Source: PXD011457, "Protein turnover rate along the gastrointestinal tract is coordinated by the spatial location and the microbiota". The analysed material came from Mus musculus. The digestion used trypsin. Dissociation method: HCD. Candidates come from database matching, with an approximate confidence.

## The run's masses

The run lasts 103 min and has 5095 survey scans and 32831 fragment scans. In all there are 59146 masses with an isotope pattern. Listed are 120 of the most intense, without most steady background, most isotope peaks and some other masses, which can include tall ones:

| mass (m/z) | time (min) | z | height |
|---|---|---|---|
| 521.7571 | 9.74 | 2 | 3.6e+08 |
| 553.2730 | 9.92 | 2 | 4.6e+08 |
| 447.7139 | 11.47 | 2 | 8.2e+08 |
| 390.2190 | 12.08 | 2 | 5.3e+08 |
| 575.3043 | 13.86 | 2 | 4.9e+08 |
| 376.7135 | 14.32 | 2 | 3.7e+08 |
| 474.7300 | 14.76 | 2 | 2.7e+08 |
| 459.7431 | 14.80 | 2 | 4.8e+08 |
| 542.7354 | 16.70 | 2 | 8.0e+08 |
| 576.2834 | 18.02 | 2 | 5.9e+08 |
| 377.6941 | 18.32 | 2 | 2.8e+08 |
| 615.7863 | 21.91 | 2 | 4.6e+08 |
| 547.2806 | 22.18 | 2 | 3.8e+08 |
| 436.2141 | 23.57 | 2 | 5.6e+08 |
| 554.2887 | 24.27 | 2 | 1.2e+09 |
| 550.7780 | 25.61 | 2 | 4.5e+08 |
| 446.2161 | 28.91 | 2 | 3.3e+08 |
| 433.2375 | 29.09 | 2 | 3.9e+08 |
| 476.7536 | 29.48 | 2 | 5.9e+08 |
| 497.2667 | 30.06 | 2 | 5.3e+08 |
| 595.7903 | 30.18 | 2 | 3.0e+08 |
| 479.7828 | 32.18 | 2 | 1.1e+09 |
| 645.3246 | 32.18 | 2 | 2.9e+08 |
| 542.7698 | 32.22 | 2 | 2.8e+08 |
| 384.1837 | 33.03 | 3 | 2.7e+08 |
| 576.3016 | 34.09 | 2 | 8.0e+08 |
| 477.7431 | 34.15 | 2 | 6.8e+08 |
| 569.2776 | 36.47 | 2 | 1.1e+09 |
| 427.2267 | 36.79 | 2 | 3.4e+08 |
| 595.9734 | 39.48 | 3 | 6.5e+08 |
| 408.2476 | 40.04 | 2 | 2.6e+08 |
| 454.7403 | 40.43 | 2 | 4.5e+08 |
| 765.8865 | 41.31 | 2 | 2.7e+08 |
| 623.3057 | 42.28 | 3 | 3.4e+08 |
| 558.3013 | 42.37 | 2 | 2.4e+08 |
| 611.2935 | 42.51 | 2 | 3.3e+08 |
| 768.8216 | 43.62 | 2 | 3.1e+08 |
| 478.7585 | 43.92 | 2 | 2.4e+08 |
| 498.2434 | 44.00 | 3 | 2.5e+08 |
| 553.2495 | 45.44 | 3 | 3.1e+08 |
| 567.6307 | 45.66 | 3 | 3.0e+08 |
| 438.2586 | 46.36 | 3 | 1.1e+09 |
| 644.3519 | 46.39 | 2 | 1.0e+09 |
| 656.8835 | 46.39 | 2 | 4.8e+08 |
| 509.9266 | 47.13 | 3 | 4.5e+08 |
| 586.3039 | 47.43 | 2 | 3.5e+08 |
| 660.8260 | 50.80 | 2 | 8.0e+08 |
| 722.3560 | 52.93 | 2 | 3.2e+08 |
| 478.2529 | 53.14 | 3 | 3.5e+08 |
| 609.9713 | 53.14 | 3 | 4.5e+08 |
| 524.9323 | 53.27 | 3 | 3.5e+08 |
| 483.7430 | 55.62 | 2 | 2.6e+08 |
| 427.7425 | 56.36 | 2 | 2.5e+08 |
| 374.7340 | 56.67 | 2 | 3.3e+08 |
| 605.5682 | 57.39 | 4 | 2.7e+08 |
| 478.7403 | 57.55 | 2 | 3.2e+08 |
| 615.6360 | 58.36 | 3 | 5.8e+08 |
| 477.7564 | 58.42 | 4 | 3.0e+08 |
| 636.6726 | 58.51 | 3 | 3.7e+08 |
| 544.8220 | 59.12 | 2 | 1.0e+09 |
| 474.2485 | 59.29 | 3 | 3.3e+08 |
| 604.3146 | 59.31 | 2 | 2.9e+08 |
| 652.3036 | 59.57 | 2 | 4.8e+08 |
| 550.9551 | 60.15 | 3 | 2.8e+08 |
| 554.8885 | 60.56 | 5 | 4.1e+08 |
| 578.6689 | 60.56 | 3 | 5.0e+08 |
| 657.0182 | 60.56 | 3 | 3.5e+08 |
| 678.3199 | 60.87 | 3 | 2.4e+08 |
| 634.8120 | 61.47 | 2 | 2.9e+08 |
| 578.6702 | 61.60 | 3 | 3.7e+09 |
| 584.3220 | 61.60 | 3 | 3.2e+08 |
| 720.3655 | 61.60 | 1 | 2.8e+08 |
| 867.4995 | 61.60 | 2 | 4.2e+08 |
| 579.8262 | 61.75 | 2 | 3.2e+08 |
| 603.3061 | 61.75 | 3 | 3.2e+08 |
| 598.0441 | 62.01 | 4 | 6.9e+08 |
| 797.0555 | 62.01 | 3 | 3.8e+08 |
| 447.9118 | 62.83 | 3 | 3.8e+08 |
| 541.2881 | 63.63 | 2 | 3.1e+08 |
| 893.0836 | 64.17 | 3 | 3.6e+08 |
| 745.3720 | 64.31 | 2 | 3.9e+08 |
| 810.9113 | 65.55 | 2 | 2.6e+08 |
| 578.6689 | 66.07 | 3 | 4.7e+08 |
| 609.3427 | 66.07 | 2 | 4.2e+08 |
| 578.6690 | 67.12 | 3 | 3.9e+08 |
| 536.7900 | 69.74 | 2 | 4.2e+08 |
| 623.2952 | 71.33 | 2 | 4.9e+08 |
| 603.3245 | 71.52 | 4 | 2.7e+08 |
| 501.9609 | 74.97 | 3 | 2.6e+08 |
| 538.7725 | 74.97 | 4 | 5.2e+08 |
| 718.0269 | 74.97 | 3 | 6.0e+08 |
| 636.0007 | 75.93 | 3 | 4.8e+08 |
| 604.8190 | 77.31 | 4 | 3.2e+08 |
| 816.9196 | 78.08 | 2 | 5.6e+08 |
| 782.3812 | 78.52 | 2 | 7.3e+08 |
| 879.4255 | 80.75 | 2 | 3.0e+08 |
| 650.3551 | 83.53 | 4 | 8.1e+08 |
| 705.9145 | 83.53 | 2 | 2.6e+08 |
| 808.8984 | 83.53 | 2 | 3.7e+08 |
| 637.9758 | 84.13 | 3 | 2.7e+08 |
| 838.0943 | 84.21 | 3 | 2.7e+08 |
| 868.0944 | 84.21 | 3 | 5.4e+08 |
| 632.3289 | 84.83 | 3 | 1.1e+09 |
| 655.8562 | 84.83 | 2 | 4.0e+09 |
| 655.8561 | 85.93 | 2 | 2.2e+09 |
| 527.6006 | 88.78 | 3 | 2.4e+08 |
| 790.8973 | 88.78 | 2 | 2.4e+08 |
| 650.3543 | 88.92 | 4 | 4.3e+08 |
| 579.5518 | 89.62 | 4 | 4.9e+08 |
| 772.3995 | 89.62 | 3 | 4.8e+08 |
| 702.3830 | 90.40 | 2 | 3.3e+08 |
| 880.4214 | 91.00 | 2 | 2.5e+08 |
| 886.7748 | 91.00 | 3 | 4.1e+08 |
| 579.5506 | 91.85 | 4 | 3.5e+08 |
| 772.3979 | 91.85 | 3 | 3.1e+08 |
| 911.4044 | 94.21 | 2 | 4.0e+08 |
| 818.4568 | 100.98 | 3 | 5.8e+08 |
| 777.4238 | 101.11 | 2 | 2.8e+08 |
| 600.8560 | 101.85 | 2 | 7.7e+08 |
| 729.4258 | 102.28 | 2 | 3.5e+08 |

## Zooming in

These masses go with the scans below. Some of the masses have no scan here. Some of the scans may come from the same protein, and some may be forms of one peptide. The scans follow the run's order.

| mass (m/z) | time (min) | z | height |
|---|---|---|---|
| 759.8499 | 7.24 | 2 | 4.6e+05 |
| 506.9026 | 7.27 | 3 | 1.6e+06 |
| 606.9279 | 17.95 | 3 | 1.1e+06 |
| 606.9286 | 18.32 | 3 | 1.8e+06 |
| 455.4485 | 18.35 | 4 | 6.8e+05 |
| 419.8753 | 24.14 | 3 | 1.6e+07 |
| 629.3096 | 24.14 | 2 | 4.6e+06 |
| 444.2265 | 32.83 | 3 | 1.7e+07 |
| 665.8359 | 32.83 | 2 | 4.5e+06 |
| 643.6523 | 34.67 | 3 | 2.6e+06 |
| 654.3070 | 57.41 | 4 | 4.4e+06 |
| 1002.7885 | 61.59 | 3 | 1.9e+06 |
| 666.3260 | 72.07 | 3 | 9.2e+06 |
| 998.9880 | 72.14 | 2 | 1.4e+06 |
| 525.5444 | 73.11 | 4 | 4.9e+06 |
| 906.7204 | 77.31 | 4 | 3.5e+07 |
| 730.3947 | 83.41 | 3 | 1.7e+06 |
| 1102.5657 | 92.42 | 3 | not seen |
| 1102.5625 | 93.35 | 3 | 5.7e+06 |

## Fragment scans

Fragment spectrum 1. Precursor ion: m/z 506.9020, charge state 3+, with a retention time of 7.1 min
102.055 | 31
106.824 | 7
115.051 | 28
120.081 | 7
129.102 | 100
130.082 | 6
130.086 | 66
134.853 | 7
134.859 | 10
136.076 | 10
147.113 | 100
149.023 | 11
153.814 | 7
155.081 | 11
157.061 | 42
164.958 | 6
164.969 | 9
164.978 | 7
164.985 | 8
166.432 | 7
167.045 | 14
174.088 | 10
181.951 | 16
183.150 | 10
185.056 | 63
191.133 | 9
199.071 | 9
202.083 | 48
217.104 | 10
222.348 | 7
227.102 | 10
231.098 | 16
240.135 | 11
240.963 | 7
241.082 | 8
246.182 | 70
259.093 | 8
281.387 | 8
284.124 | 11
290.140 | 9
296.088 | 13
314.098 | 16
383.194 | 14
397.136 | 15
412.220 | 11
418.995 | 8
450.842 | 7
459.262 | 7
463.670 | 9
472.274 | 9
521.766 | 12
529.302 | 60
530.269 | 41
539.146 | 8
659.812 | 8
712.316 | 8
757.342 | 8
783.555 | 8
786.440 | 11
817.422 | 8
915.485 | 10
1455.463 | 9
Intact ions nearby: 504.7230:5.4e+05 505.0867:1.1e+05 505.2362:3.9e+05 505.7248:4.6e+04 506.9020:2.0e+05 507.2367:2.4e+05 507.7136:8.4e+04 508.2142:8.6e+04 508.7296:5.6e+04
Best candidate: SNEEGSEEKGPEVK
Match confidence: 99%
Not ruled out: n/a
Matched peaks: y1 (147.113), y2 (246.182), y4 (472.274), y5 (529.302), y7 (786.440), y8 (915.485), y10^2 (530.269), b2 (202.083), y1-18 (129.102), y1-17 (130.086), y10-17^2 (521.766), b2-17 (185.056), b3-17 (314.098), a2 (174.088), internal GP (155.081), internal PE (227.102), internal EE-28 (231.098), internal EE-18 (241.082), internal EE (259.093), internal GPE (284.124), internal GPEV (383.194), internal EKGP (412.220), E immonium (102.055)

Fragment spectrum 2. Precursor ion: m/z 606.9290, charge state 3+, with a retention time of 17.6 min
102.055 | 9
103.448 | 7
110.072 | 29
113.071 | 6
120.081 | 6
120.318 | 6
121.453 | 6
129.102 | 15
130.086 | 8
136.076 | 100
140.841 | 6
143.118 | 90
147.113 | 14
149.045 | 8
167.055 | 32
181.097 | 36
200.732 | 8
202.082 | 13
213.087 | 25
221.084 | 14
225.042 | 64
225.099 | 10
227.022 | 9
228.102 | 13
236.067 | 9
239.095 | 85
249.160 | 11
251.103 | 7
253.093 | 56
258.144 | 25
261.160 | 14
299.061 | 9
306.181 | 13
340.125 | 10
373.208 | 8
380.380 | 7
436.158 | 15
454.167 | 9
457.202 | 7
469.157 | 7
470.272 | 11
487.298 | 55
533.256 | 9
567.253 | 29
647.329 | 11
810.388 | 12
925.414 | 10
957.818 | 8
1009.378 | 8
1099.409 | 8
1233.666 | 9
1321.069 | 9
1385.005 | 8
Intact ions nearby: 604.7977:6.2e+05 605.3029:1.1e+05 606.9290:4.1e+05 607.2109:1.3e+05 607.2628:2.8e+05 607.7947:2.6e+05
Best candidate: DHSNLPDDDYC[+57.0215]PRSK
Match confidence: 99%
Not ruled out: n/a
Matched peaks: y1 (147.113), y4 (487.298), y5 (647.329), y6 (810.388), y7 (925.414), b2 (253.093), b3 (340.125), b4 (454.167), b5 (567.253), b9 (1009.378), y1-18 (129.102), y1-17 (130.086), y4-17 (470.272), b4-18 (436.158), a2 (225.099), H immonium (110.072), Y immonium (136.076)

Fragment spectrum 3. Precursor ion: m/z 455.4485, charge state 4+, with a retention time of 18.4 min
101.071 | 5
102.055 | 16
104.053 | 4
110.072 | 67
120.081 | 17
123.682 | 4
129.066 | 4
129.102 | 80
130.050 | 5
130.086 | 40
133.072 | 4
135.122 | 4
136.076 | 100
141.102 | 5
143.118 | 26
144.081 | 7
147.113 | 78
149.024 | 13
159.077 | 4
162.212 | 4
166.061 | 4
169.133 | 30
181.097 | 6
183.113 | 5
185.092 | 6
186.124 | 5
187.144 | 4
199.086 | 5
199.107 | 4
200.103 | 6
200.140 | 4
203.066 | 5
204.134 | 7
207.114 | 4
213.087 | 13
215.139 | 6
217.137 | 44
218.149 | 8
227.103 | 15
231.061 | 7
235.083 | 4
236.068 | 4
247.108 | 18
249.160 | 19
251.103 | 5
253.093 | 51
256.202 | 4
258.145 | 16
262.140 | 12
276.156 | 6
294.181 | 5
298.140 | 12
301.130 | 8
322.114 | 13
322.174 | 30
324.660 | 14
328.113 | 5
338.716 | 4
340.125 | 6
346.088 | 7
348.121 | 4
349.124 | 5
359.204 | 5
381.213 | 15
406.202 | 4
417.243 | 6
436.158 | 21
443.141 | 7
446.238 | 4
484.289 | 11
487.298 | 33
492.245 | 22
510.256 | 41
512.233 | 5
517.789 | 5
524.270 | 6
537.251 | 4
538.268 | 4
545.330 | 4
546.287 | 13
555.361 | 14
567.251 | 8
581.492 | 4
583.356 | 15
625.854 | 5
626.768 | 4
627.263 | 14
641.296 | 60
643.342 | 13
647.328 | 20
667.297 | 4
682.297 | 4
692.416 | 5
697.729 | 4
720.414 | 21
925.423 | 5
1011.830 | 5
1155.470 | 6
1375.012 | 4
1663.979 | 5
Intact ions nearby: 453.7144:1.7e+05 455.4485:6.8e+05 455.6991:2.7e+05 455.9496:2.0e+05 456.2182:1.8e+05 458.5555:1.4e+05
Same neutral mass as scan 2, at another charge. The peaks in common include that scan's b2, b3, b5, y1, y4, y5 and y7.
Best candidate: DHSNLPDDDYC[+57.0215]PRSK
Match confidence: 99%
Not ruled out: n/a
Matched peaks: y1 (147.113), y4 (487.298), y5 (647.328), y7 (925.423), y9 (1155.470), y10^2 (626.768), b2 (253.093), b3 (340.125), b5 (567.251), y1-18 (129.102), y1-17 (130.086), b2-18 (235.083), b3-18 (322.114), b4-18 (436.158), internal PDD (328.113), internal DDD (346.088), internal PDDD (443.141), H immonium (110.072), Y immonium (136.076)

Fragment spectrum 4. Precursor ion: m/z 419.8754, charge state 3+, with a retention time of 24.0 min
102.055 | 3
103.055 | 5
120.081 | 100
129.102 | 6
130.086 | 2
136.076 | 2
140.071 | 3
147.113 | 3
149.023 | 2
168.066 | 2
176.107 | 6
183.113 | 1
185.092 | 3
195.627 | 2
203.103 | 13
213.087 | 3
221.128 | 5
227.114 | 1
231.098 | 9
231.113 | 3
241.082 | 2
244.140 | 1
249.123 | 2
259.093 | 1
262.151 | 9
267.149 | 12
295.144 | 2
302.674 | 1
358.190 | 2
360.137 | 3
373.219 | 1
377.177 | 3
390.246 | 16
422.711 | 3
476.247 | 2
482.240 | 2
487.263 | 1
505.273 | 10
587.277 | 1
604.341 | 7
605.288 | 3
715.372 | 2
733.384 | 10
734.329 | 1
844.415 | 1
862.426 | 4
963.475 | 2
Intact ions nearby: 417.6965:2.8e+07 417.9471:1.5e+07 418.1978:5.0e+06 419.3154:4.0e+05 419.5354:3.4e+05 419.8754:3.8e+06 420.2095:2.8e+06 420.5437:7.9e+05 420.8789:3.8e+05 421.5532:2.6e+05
Best candidate: FFTEEVDSRK
Match confidence: 99%
Not ruled out: n/a
Matched peaks: y1 (147.113), y3 (390.246), y3^2 (195.627), y4 (505.273), y5 (604.341), y5^2 (302.674), y6 (733.384), y7 (862.426), y8 (963.475), y8^2 (482.240), b2 (295.144), y1-18 (129.102), y1-17 (130.086), y3-17 (373.219), y4-18 (487.263), y6-18 (715.372), y6-18^2 (358.190), y7-18 (844.415), y7-18^2 (422.711), a2 (267.149), internal TE-28 (203.103), internal TE-18 (213.087), internal FT-28 (221.128), internal TE (231.098), internal FT-18 (231.113), internal EE-18 (241.082), internal SR (244.140), internal FT (249.123), internal EE (259.093), internal TEE (360.137), E immonium (102.055), F immonium (120.081)

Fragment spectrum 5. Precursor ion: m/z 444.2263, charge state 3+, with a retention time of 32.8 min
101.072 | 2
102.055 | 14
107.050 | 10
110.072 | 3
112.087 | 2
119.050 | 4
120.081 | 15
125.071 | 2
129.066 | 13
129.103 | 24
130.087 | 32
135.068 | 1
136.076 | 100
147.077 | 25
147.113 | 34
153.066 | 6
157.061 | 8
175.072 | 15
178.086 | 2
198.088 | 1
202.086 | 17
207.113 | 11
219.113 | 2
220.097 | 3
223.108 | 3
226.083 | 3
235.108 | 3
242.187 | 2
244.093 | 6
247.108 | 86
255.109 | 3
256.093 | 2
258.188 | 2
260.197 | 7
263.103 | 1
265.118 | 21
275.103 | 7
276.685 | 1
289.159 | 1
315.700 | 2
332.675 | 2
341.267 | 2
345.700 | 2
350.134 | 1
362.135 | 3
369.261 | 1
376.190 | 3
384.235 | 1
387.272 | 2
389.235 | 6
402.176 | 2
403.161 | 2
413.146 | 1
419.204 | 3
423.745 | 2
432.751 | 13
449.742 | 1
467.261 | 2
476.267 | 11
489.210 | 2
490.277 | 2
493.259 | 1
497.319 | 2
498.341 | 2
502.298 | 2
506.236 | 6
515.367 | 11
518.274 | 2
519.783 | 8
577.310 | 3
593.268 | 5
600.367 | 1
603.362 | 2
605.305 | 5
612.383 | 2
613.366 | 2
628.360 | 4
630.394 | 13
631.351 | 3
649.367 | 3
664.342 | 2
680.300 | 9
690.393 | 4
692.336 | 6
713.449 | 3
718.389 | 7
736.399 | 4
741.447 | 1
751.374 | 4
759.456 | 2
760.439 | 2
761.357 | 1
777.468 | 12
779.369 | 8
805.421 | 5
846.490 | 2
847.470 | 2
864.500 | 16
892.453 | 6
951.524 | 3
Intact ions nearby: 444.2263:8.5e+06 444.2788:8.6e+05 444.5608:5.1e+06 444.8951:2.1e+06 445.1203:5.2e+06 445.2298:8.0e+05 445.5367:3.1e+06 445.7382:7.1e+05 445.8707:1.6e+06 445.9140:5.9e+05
Best candidate: EYSSSFDRVIK
Match confidence: 99%
Not ruled out: n/a
Matched peaks: y1 (147.113), y2 (260.197), y4 (515.367), y4^2 (258.188), y5 (630.394), y5^2 (315.700), y6 (777.468), y6^2 (389.235), y7 (864.500), y7^2 (432.751), y8 (951.524), y8^2 (476.267), y9^2 (519.783), y1-18 (129.103), y1-17 (130.087), y2-18 (242.187), y4-17 (498.341), y5-18 (612.383), y5-17 (613.366), y6-18 (759.456), y6-17 (760.439), y7-18 (846.490), y7-17 (847.470), y7-18^2 (423.745), y8-18^2 (467.261), b2-18 (275.103), b3-18 (362.135), a1 (102.055), a2 (265.118), internal SS-28 (147.077), internal SS-18 (157.061), internal SS (175.072), internal SF-28 (207.113), internal SF (235.108), internal FD (263.103), internal SFD (350.134), internal RVI (369.261), internal FDR (419.204), internal SFDR (506.236), internal FDRV (518.274), R-17 immonium (112.087), F immonium (120.081), Y immonium (136.076)

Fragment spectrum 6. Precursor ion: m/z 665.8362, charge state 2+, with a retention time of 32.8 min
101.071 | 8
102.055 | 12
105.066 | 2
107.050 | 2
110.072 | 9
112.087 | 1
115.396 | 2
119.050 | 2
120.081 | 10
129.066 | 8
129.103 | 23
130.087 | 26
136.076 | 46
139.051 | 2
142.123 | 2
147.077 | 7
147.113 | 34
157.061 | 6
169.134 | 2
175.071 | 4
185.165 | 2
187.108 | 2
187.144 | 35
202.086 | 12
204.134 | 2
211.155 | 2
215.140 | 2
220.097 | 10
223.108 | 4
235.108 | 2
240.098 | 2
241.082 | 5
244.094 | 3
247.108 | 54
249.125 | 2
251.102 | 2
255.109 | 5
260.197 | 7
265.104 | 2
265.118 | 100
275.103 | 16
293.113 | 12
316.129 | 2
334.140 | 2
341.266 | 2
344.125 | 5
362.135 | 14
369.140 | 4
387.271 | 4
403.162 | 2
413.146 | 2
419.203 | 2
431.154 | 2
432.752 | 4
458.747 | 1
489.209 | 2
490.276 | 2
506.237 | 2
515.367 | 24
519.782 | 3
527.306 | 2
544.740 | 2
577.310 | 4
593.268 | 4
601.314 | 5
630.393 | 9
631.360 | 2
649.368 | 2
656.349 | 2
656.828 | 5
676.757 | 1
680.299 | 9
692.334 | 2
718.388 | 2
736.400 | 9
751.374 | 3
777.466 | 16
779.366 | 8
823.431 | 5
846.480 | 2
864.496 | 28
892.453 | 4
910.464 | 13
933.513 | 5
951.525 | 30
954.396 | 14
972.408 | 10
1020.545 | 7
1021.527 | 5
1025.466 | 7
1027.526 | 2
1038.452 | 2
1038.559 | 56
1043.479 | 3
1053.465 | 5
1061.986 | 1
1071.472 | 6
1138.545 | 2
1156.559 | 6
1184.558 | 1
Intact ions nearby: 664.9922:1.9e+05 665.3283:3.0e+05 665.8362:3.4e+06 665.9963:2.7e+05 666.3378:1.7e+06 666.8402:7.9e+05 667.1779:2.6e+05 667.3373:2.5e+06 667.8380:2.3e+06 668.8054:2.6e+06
Same neutral mass as scan 5, at another charge and at about the same time. The peaks in common include that scan's y2, y4, y5, y6, y7, y7^2, y8 and y9^2.
Best candidate: EYSSSFDRVIK
Match confidence: 99%
Not ruled out: n/a
Matched peaks: y1 (147.113), y2 (260.197), y4 (515.367), y5 (630.393), y6 (777.466), y7 (864.496), y7^2 (432.752), y8 (951.525), y9 (1038.559), y9^2 (519.782), y10^2 (601.314), b2 (293.113), b8 (972.408), b9 (1071.472), b10 (1184.558), y1-18 (129.103), y1-17 (130.087), y7-18 (846.480), y8-18 (933.513), y9-18 (1020.545), y9-17 (1021.527), b2-18 (275.103), b3-18 (362.135), b8-18 (954.396), b9-18 (1053.465), a1 (102.055), a2 (265.118), a9 (1043.479), a10 (1156.559), precursor-18^2 (656.828), internal SS-28 (147.077), internal SS-18 (157.061), internal SS (175.071), internal YS-28 (223.108), internal SF (235.108), internal YS (251.102), internal FDR (419.203), internal SFDR (506.237), R-17 immonium (112.087), F immonium (120.081), Y immonium (136.076)

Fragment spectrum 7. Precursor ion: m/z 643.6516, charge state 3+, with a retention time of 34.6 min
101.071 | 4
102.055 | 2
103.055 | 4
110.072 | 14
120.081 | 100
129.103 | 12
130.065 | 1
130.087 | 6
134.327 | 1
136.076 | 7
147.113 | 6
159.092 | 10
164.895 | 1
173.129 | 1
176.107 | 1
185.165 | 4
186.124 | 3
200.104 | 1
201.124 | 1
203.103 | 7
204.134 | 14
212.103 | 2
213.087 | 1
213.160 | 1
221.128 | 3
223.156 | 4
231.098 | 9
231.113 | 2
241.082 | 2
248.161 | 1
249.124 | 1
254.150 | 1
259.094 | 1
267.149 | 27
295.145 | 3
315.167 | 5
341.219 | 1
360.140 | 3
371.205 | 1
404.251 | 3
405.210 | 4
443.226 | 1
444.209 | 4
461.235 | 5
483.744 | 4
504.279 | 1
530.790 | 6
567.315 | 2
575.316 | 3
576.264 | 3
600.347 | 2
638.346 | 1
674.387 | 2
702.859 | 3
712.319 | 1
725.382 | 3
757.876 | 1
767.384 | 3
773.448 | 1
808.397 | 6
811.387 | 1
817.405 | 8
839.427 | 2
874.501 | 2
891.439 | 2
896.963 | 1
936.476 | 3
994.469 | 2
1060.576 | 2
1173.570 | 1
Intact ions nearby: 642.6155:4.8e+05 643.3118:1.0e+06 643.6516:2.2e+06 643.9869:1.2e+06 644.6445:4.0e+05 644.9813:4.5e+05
Best candidate: FFTEEVDSRKIDQEGK via the M+1 peak
Match confidence: 90%
Not ruled out: n/a
Matched peaks: y1 (147.113), y2 (204.134), y4 (461.235), y5 (576.264), y9 (1060.576), y9^2 (530.790), y14^2 (817.405), b2 (295.145), y1-18 (129.103), y1-17 (130.087), y2-18 (186.124), y3-18 (315.167), y4-18 (443.226), y4-17 (444.209), y13-18^2 (757.876), y14-18^2 (808.397), a2 (267.149), internal TE-28 (203.103), internal TE-18 (213.087), internal FT-28 (221.128), internal TE (231.098), internal FT-18 (231.113), internal EE-18 (241.082), internal FT (249.124), internal EE (259.094), internal TEE (360.140), Q immonium (101.071), E immonium (102.055), F immonium (120.081)

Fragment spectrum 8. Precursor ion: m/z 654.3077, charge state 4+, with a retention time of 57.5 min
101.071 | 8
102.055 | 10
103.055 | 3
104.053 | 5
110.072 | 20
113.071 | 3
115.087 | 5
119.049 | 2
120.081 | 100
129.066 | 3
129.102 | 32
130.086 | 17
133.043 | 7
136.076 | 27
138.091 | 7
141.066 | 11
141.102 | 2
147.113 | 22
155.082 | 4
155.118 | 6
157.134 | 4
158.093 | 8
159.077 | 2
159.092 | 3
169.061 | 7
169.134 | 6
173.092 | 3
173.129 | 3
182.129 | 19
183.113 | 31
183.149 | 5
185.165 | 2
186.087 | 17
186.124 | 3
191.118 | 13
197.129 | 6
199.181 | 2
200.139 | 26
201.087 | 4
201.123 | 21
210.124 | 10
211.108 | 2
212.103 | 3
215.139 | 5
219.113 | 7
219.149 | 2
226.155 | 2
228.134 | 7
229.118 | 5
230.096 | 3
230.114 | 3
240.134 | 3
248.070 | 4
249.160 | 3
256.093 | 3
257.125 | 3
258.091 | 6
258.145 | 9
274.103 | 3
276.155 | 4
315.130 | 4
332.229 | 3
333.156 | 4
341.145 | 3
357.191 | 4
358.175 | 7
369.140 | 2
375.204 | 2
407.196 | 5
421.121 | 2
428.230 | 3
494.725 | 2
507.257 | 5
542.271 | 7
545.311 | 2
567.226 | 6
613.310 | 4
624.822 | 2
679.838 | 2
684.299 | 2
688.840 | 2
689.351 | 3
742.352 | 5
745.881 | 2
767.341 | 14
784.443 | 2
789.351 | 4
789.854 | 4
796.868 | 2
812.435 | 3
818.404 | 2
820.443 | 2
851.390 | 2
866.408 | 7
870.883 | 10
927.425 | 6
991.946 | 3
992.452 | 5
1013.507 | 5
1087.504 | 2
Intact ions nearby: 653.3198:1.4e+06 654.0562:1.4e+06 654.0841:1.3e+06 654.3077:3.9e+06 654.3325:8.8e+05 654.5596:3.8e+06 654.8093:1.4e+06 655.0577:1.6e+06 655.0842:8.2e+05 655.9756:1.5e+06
Best candidate: QVFANAELYNC[+57.0215]RGSHVLSC[+57.0215]MEK via the M+1 peak
Match confidence: 99%
Not ruled out: n/a
Matched peaks: y1 (147.113), y2 (276.155), y3 (407.196), y4 (567.226), y6 (767.341), y7 (866.408), y13^2 (789.351), y14^2 (870.883), y15^2 (927.425), y16^2 (991.946), b2 (228.134), b3 (375.204), y1-18 (129.102), y1-17 (130.086), y2-18 (258.145), b2-18 (210.124), b2-17 (211.108), b3-18 (357.191), b3-17 (358.175), b4-18 (428.230), b5-18 (542.271), b6-18 (613.310), b7-18 (742.352), b14-18^2 (796.868), a1 (101.071), a2 (200.139), internal AN-28 (158.093), internal AE-28 (173.092), internal LS-28 (173.129), internal LS-18 (183.113), internal AN (186.087), internal FA-28 (191.118), internal AE (201.087), internal LS (201.123), internal FA (219.113), internal SC[+57.0215] (248.070), internal ANA (257.125), internal NAE (315.130), internal FAN (333.156), internal C[+57.0215]ME (421.121), E immonium (102.055), M immonium (104.053), H immonium (110.072), F immonium (120.081), C(cam) immonium (133.043), Y immonium (136.076), y13^2 isotope (789.854), y16^2 isotope (992.452)

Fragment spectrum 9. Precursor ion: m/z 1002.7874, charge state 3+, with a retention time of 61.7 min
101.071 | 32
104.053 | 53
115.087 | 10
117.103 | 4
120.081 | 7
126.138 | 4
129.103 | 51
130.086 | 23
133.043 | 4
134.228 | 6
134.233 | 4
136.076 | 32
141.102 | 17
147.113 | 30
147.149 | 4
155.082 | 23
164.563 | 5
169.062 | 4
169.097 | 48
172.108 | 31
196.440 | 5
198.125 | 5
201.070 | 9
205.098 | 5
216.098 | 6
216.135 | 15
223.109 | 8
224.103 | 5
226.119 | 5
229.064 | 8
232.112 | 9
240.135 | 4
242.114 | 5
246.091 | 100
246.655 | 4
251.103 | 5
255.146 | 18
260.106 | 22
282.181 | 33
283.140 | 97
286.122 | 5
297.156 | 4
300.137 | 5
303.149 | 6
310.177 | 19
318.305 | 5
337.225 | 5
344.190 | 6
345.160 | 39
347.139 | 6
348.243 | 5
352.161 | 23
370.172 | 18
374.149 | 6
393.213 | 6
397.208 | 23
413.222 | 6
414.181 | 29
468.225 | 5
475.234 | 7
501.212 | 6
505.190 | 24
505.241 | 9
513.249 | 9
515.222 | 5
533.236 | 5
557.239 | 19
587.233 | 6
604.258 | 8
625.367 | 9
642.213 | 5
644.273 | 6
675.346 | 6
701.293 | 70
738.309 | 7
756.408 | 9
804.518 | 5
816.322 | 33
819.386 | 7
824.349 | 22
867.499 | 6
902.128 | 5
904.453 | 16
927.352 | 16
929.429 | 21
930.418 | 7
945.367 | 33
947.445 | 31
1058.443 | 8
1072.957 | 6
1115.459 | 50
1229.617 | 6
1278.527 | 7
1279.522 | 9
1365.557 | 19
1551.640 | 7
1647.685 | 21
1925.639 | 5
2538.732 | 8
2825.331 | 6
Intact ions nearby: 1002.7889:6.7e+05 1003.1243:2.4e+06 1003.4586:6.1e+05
Best candidate: MNVC[+57.0215]VSKQPAIMPGQSYGLEDGSC[+57.0215]SYK
Match confidence: 99%
Not ruled out: n/a
Matched peaks: y1 (147.113), y2 (310.177), y3 (397.208), y4 (557.239), y5 (644.273), y6 (701.293), y7 (816.322), y8 (945.367), y9 (1058.443), y10 (1115.459), y11 (1278.527), y12 (1365.557), y15 (1647.685), y15^2 (824.349), b2 (246.091), b3 (345.160), b4 (505.190), b5 (604.258), b7 (819.386), b8 (947.445), y1-18 (129.103), y1-17 (130.086), y8-18 (927.352), y13-18^2 (738.309), b2-17 (229.064), b5-17 (587.233), b8-18 (929.429), b8-17 (930.418), internal PA-28 (141.102), internal PG (155.082), internal PA (169.097), internal QP-28 (198.125), internal QS (216.098), internal SK (216.135), internal SY-28 (223.109), internal QP (226.119), internal VC[+57.0215]-28 (232.112), internal SY (251.103), internal VC[+57.0215] (260.106), internal PAI (282.181), internal PGQ (283.140), internal MPG (286.122), internal QPA (297.156), internal SKQ (344.190), internal C[+57.0215]VS (347.139), internal PGQS (370.172), internal NVC[+57.0215] (374.149), internal PAIM (413.222), internal MPGQ (414.181), internal C[+57.0215]VSK (475.234), internal PGQSY (533.236), Q immonium (101.071), M immonium (104.053), C(cam) immonium (133.043), Y immonium (136.076), y11 isotope (1279.522)

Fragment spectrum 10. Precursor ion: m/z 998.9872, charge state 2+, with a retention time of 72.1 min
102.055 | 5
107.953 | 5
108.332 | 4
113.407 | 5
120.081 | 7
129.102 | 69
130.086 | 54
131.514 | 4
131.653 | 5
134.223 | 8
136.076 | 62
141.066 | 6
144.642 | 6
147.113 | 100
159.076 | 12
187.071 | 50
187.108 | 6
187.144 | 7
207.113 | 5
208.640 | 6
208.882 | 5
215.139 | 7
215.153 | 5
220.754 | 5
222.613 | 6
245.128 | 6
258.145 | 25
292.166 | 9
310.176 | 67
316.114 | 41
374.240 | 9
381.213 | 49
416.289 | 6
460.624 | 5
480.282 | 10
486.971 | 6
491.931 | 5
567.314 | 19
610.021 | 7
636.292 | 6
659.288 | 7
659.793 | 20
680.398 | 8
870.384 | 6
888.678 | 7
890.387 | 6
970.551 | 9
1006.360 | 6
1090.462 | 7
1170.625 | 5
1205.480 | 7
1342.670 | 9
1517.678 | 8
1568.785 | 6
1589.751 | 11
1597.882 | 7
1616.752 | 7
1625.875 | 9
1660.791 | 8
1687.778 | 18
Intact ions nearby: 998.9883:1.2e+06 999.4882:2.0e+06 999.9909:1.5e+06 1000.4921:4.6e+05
Best candidate: GEELSC[+57.0215]EERNLLSVAYK
Match confidence: 99%
Not ruled out: n/a
Matched peaks: y1 (147.113), y2 (310.176), y3 (381.213), y4 (480.282), y5 (567.314), y6 (680.398), y13 (1568.785), b2 (187.071), b3 (316.114), b11^2 (659.288), b13 (1517.678), b14 (1616.752), y1-18 (129.102), y1-17 (130.086), y2-18 (292.166), a2 (159.076), internal SV (187.108), internal SVA (258.145), E immonium (102.055), Y immonium (136.076)

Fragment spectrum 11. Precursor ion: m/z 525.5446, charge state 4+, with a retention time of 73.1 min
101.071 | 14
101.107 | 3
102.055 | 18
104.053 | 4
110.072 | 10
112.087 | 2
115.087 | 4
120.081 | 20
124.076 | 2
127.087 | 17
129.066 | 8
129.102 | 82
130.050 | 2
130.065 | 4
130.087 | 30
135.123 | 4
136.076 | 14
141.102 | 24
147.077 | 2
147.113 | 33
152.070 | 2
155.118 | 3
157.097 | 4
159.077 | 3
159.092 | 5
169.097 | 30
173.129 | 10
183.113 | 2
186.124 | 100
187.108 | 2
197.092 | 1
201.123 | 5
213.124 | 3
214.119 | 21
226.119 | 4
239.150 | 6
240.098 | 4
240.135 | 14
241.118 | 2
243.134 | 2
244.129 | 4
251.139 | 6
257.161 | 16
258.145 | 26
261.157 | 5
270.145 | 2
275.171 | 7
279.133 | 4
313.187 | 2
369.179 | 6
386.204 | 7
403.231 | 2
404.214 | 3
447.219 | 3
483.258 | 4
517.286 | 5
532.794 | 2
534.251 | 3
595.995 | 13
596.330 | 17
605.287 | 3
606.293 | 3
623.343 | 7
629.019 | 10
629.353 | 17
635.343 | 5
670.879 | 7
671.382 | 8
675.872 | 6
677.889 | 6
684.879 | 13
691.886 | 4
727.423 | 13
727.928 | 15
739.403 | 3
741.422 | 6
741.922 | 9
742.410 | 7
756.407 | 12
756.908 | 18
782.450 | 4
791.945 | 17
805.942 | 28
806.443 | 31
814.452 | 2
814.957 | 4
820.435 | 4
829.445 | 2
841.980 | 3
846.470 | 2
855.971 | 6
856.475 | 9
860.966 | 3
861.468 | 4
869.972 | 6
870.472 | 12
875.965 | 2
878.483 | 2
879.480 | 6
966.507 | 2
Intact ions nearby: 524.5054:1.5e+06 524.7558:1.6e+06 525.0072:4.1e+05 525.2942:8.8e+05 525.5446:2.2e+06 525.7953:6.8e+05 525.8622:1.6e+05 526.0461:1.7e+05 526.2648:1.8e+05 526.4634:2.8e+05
Best candidate: NVVGGQRAAWRVLSSIEQK via the M+1 peak
Match confidence: 90%
Not ruled out: n/a
Matched peaks: y1 (147.113), y2 (275.171), y3 (404.214), y16^3 (595.995), y17^3 (629.019), b2 (214.119), b3 (313.187), y1-18 (129.102), y1-17 (130.087), y2-18 (257.161), y2-17 (258.145), y3-18 (386.204), y15-18^2 (855.971), b2-17 (197.092), b14-17^2 (739.403), a2 (186.124), Q immonium (101.071), K immonium (101.107), E immonium (102.055), R-17 immonium (112.087), W immonium (159.092), y16^3 isotope (596.330), y17^3 isotope (629.353), y15-18^2 isotope (856.475)

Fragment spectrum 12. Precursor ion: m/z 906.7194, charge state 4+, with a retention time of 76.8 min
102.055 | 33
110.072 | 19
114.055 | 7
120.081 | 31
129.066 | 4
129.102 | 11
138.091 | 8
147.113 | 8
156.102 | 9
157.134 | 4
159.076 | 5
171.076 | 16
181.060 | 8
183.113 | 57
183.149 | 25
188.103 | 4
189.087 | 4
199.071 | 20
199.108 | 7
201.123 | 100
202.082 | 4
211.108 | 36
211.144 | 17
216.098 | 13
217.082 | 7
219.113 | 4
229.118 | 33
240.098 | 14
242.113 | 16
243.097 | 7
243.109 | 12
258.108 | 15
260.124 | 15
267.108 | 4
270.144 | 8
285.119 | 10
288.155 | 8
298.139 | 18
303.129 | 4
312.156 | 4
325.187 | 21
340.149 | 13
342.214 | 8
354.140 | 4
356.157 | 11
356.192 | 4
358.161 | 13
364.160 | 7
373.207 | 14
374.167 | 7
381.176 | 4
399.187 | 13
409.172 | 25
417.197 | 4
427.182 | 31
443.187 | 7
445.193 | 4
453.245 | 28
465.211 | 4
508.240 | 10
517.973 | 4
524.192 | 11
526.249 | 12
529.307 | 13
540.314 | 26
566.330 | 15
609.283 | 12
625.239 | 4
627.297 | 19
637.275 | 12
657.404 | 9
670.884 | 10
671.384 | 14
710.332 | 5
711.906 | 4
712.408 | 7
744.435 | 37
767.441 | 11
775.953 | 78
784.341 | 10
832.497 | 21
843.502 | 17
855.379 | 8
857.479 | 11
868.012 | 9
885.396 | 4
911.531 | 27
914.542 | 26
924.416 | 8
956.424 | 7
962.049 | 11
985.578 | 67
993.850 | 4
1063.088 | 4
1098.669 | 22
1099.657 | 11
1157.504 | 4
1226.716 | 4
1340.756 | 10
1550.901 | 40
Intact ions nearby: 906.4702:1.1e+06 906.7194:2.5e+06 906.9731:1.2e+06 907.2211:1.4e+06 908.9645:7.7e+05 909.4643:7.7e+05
Best candidate: none found

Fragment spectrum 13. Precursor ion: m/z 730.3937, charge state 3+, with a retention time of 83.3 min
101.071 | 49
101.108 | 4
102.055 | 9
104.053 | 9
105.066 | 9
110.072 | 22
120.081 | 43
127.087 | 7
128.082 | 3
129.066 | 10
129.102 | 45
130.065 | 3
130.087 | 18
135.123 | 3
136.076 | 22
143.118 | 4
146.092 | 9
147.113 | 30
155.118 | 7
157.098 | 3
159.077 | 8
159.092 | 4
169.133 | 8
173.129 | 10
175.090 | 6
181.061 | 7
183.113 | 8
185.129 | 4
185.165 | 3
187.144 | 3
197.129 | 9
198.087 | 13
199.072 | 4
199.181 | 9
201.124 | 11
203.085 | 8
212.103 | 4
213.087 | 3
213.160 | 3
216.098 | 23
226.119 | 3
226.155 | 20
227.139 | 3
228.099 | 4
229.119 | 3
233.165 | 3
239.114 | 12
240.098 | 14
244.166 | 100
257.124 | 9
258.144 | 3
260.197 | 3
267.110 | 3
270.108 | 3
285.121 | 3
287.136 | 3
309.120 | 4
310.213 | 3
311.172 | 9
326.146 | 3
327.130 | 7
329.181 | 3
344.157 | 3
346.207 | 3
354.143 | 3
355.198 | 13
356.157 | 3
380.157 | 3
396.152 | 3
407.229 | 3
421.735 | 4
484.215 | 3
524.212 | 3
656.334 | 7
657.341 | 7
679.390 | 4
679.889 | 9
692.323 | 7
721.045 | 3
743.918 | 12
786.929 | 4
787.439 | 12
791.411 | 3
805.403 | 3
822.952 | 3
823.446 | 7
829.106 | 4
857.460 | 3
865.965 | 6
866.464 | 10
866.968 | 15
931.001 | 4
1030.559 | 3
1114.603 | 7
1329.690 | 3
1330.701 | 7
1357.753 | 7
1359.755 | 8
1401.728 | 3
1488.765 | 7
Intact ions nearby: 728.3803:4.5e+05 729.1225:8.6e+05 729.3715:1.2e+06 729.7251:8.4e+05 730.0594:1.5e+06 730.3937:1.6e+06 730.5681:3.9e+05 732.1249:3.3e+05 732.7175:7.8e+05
Best candidate: LSQQSASGAPVLLRQMFEPK via the M+2 peak
Match confidence: 90%
Not ruled out: n/a
Matched peaks: y1 (147.113), y2 (244.166), y11 (1357.753), y11^2 (679.390), y14^2 (786.929), y16^2 (865.965), b2 (201.124), b3 (329.181), y1-18 (129.102), y1-17 (130.087), y2-18 (226.155), y2-17 (227.139), y3-18 (355.198), y8-18 (1030.559), y16-17^2 (857.460), b2-18 (183.113), b3-18 (311.172), a2 (173.129), internal ASG-18 (198.087), internal ASG (216.098), internal GAP (226.119), internal QSA (287.136), internal PVL (310.213), internal SQQ-18 (326.146), internal SQQ (344.157), Q immonium (101.071), K immonium (101.108), E immonium (102.055), M immonium (104.053), F immonium (120.081), y11^2 isotope (679.889), y16^2 isotope (866.464), y16^2 2nd isotope (866.968)

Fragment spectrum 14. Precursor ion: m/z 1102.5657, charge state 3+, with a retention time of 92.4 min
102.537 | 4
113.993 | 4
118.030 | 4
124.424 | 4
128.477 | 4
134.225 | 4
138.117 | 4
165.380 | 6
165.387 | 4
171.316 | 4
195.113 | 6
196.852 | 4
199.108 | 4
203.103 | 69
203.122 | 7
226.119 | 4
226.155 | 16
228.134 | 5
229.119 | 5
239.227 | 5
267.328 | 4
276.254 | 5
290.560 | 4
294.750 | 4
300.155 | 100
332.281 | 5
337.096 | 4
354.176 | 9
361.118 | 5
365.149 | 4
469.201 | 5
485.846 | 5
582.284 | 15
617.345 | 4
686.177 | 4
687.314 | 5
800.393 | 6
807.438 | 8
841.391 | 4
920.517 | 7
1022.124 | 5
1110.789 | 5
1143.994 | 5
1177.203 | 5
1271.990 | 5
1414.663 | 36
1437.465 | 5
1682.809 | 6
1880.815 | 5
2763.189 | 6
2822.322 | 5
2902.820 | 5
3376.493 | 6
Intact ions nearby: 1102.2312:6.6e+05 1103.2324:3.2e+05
Best candidate: VMDNLNLPKPQQIDIAVPANMRC[+57.0215]GVQTPPS via the M+2 peak
Match confidence: 60%
Not ruled out: n/a
Matched peaks: y2 (203.103), y3 (300.155), y13 (1414.663), b6 (687.314), b7 (800.393), a2 (203.122), internal PP (195.113), internal TP (199.108), internal PQ (226.119), internal PK (226.155), internal NL (228.134), internal ID (229.119), internal PQQ (354.176), internal MDN (361.118)

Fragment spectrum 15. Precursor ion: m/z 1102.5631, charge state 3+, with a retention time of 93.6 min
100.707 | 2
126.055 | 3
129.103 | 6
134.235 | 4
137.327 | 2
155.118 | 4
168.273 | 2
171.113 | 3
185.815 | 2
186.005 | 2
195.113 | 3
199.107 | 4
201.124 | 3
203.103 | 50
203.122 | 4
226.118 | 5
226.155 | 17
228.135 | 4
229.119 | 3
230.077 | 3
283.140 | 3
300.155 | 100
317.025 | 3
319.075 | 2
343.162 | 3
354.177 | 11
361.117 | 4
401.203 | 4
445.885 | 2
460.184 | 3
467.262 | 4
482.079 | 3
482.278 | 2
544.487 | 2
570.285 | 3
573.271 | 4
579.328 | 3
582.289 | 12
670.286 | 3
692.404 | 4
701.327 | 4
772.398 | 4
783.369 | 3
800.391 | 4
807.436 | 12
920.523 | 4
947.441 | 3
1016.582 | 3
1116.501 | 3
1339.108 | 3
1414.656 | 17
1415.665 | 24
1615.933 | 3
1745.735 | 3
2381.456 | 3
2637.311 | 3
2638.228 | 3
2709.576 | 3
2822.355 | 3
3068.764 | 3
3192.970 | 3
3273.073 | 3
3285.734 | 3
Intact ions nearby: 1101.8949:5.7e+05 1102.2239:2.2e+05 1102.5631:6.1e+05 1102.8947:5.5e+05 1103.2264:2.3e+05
Best candidate: VMDNLNLPKPQQIDIAVPANMRC[+57.0215]GVQTPPS via the M+2 peak
Match confidence: 60%
Not ruled out: n/a
Matched peaks: y2 (203.103), y3 (300.155), y4 (401.203), y13 (1414.656), b4 (460.184), b5 (573.271), b7 (800.391), b6-17 (670.286), b7-17 (783.369), a2 (203.122), a7 (772.398), internal AV (171.113), internal PP (195.113), internal TP (199.107), internal ID-28 (201.124), internal PQ (226.118), internal PK (226.155), internal NL (228.135), internal ID (229.119), internal DN (230.077), internal PAN (283.140), internal DNL (343.162), internal PQQ (354.177), internal MDN (361.117), internal PQQI (467.262), internal PANMR (570.285), internal PKPQQ (579.328), internal PQQID (582.289), internal PKPQQI (692.404), y13 isotope (1415.665)

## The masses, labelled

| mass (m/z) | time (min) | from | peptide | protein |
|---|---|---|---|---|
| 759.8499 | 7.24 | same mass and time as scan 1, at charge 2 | SNEEGSEEKGPEVK | Sfn |
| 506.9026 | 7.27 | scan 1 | SNEEGSEEKGPEVK | Sfn |
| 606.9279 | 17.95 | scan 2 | DHSNLPDDDYC[+57.0215]PRSK | Baz1b |
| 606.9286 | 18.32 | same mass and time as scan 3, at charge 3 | DHSNLPDDDYC[+57.0215]PRSK | Baz1b |
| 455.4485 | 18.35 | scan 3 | DHSNLPDDDYC[+57.0215]PRSK | Baz1b |
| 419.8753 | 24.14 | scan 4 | FFTEEVDSRK | Acad9 |
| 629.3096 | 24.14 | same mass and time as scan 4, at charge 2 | FFTEEVDSRK | Acad9 |
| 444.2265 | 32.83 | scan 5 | EYSSSFDRVIK | Mtch2 |
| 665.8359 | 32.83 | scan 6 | EYSSSFDRVIK | Mtch2 |
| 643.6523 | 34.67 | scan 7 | FFTEEVDSRKIDQEGK via the M+1 peak | Acad9 |
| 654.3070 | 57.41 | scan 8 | QVFANAELYNC[+57.0215]RGSHVLSC[+57.0215]MEK via the M+1 peak | Baz1b |
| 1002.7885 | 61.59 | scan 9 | MNVC[+57.0215]VSKQPAIMPGQSYGLEDGSC[+57.0215]SYK | Hnrnpl |
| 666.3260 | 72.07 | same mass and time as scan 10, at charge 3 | GEELSC[+57.0215]EERNLLSVAYK | Sfn |
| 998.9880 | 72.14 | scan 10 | GEELSC[+57.0215]EERNLLSVAYK | Sfn |
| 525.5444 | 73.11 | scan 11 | NVVGGQRAAWRVLSSIEQK via the M+1 peak | Sfn |
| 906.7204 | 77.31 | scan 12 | not assigned | - |
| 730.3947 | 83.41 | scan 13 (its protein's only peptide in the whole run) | LSQQSASGAPVLLRQMFEPK via the M+2 peak | Ethe1 (rests on one peptide) |
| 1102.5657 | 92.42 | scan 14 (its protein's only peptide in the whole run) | VMDNLNLPKPQQIDIAVPANMRC[+57.0215]GVQTPPS via the M+2 peak (uncertain) | Ethe1, if the peptide is right (rests on one peptide) |
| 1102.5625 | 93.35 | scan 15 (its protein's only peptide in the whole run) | VMDNLNLPKPQQIDIAVPANMRC[+57.0215]GVQTPPS via the M+2 peak (uncertain) | Ethe1, if the peptide is right (rests on one peptide) |

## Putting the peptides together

- Scans 1, 10 and 11: 3 peptides of 14-3-3 protein sigma (Sfn, O70456). These scans cover residues 33-82 of its 248 residues.
- Scans 2, 3 and 8: 2 peptides of Tyrosine-protein kinase BAZ1B (Baz1b, Q9Z277). These scans cover residues 944-958 and 1406-1427 of its 1479 residues.
- Scans 4 and 7: 2 peptides of Complex I assembly factor ACAD9, mitochondrial (Acad9, Q8JZN5). These scans cover residues 81-96 of its 625 residues.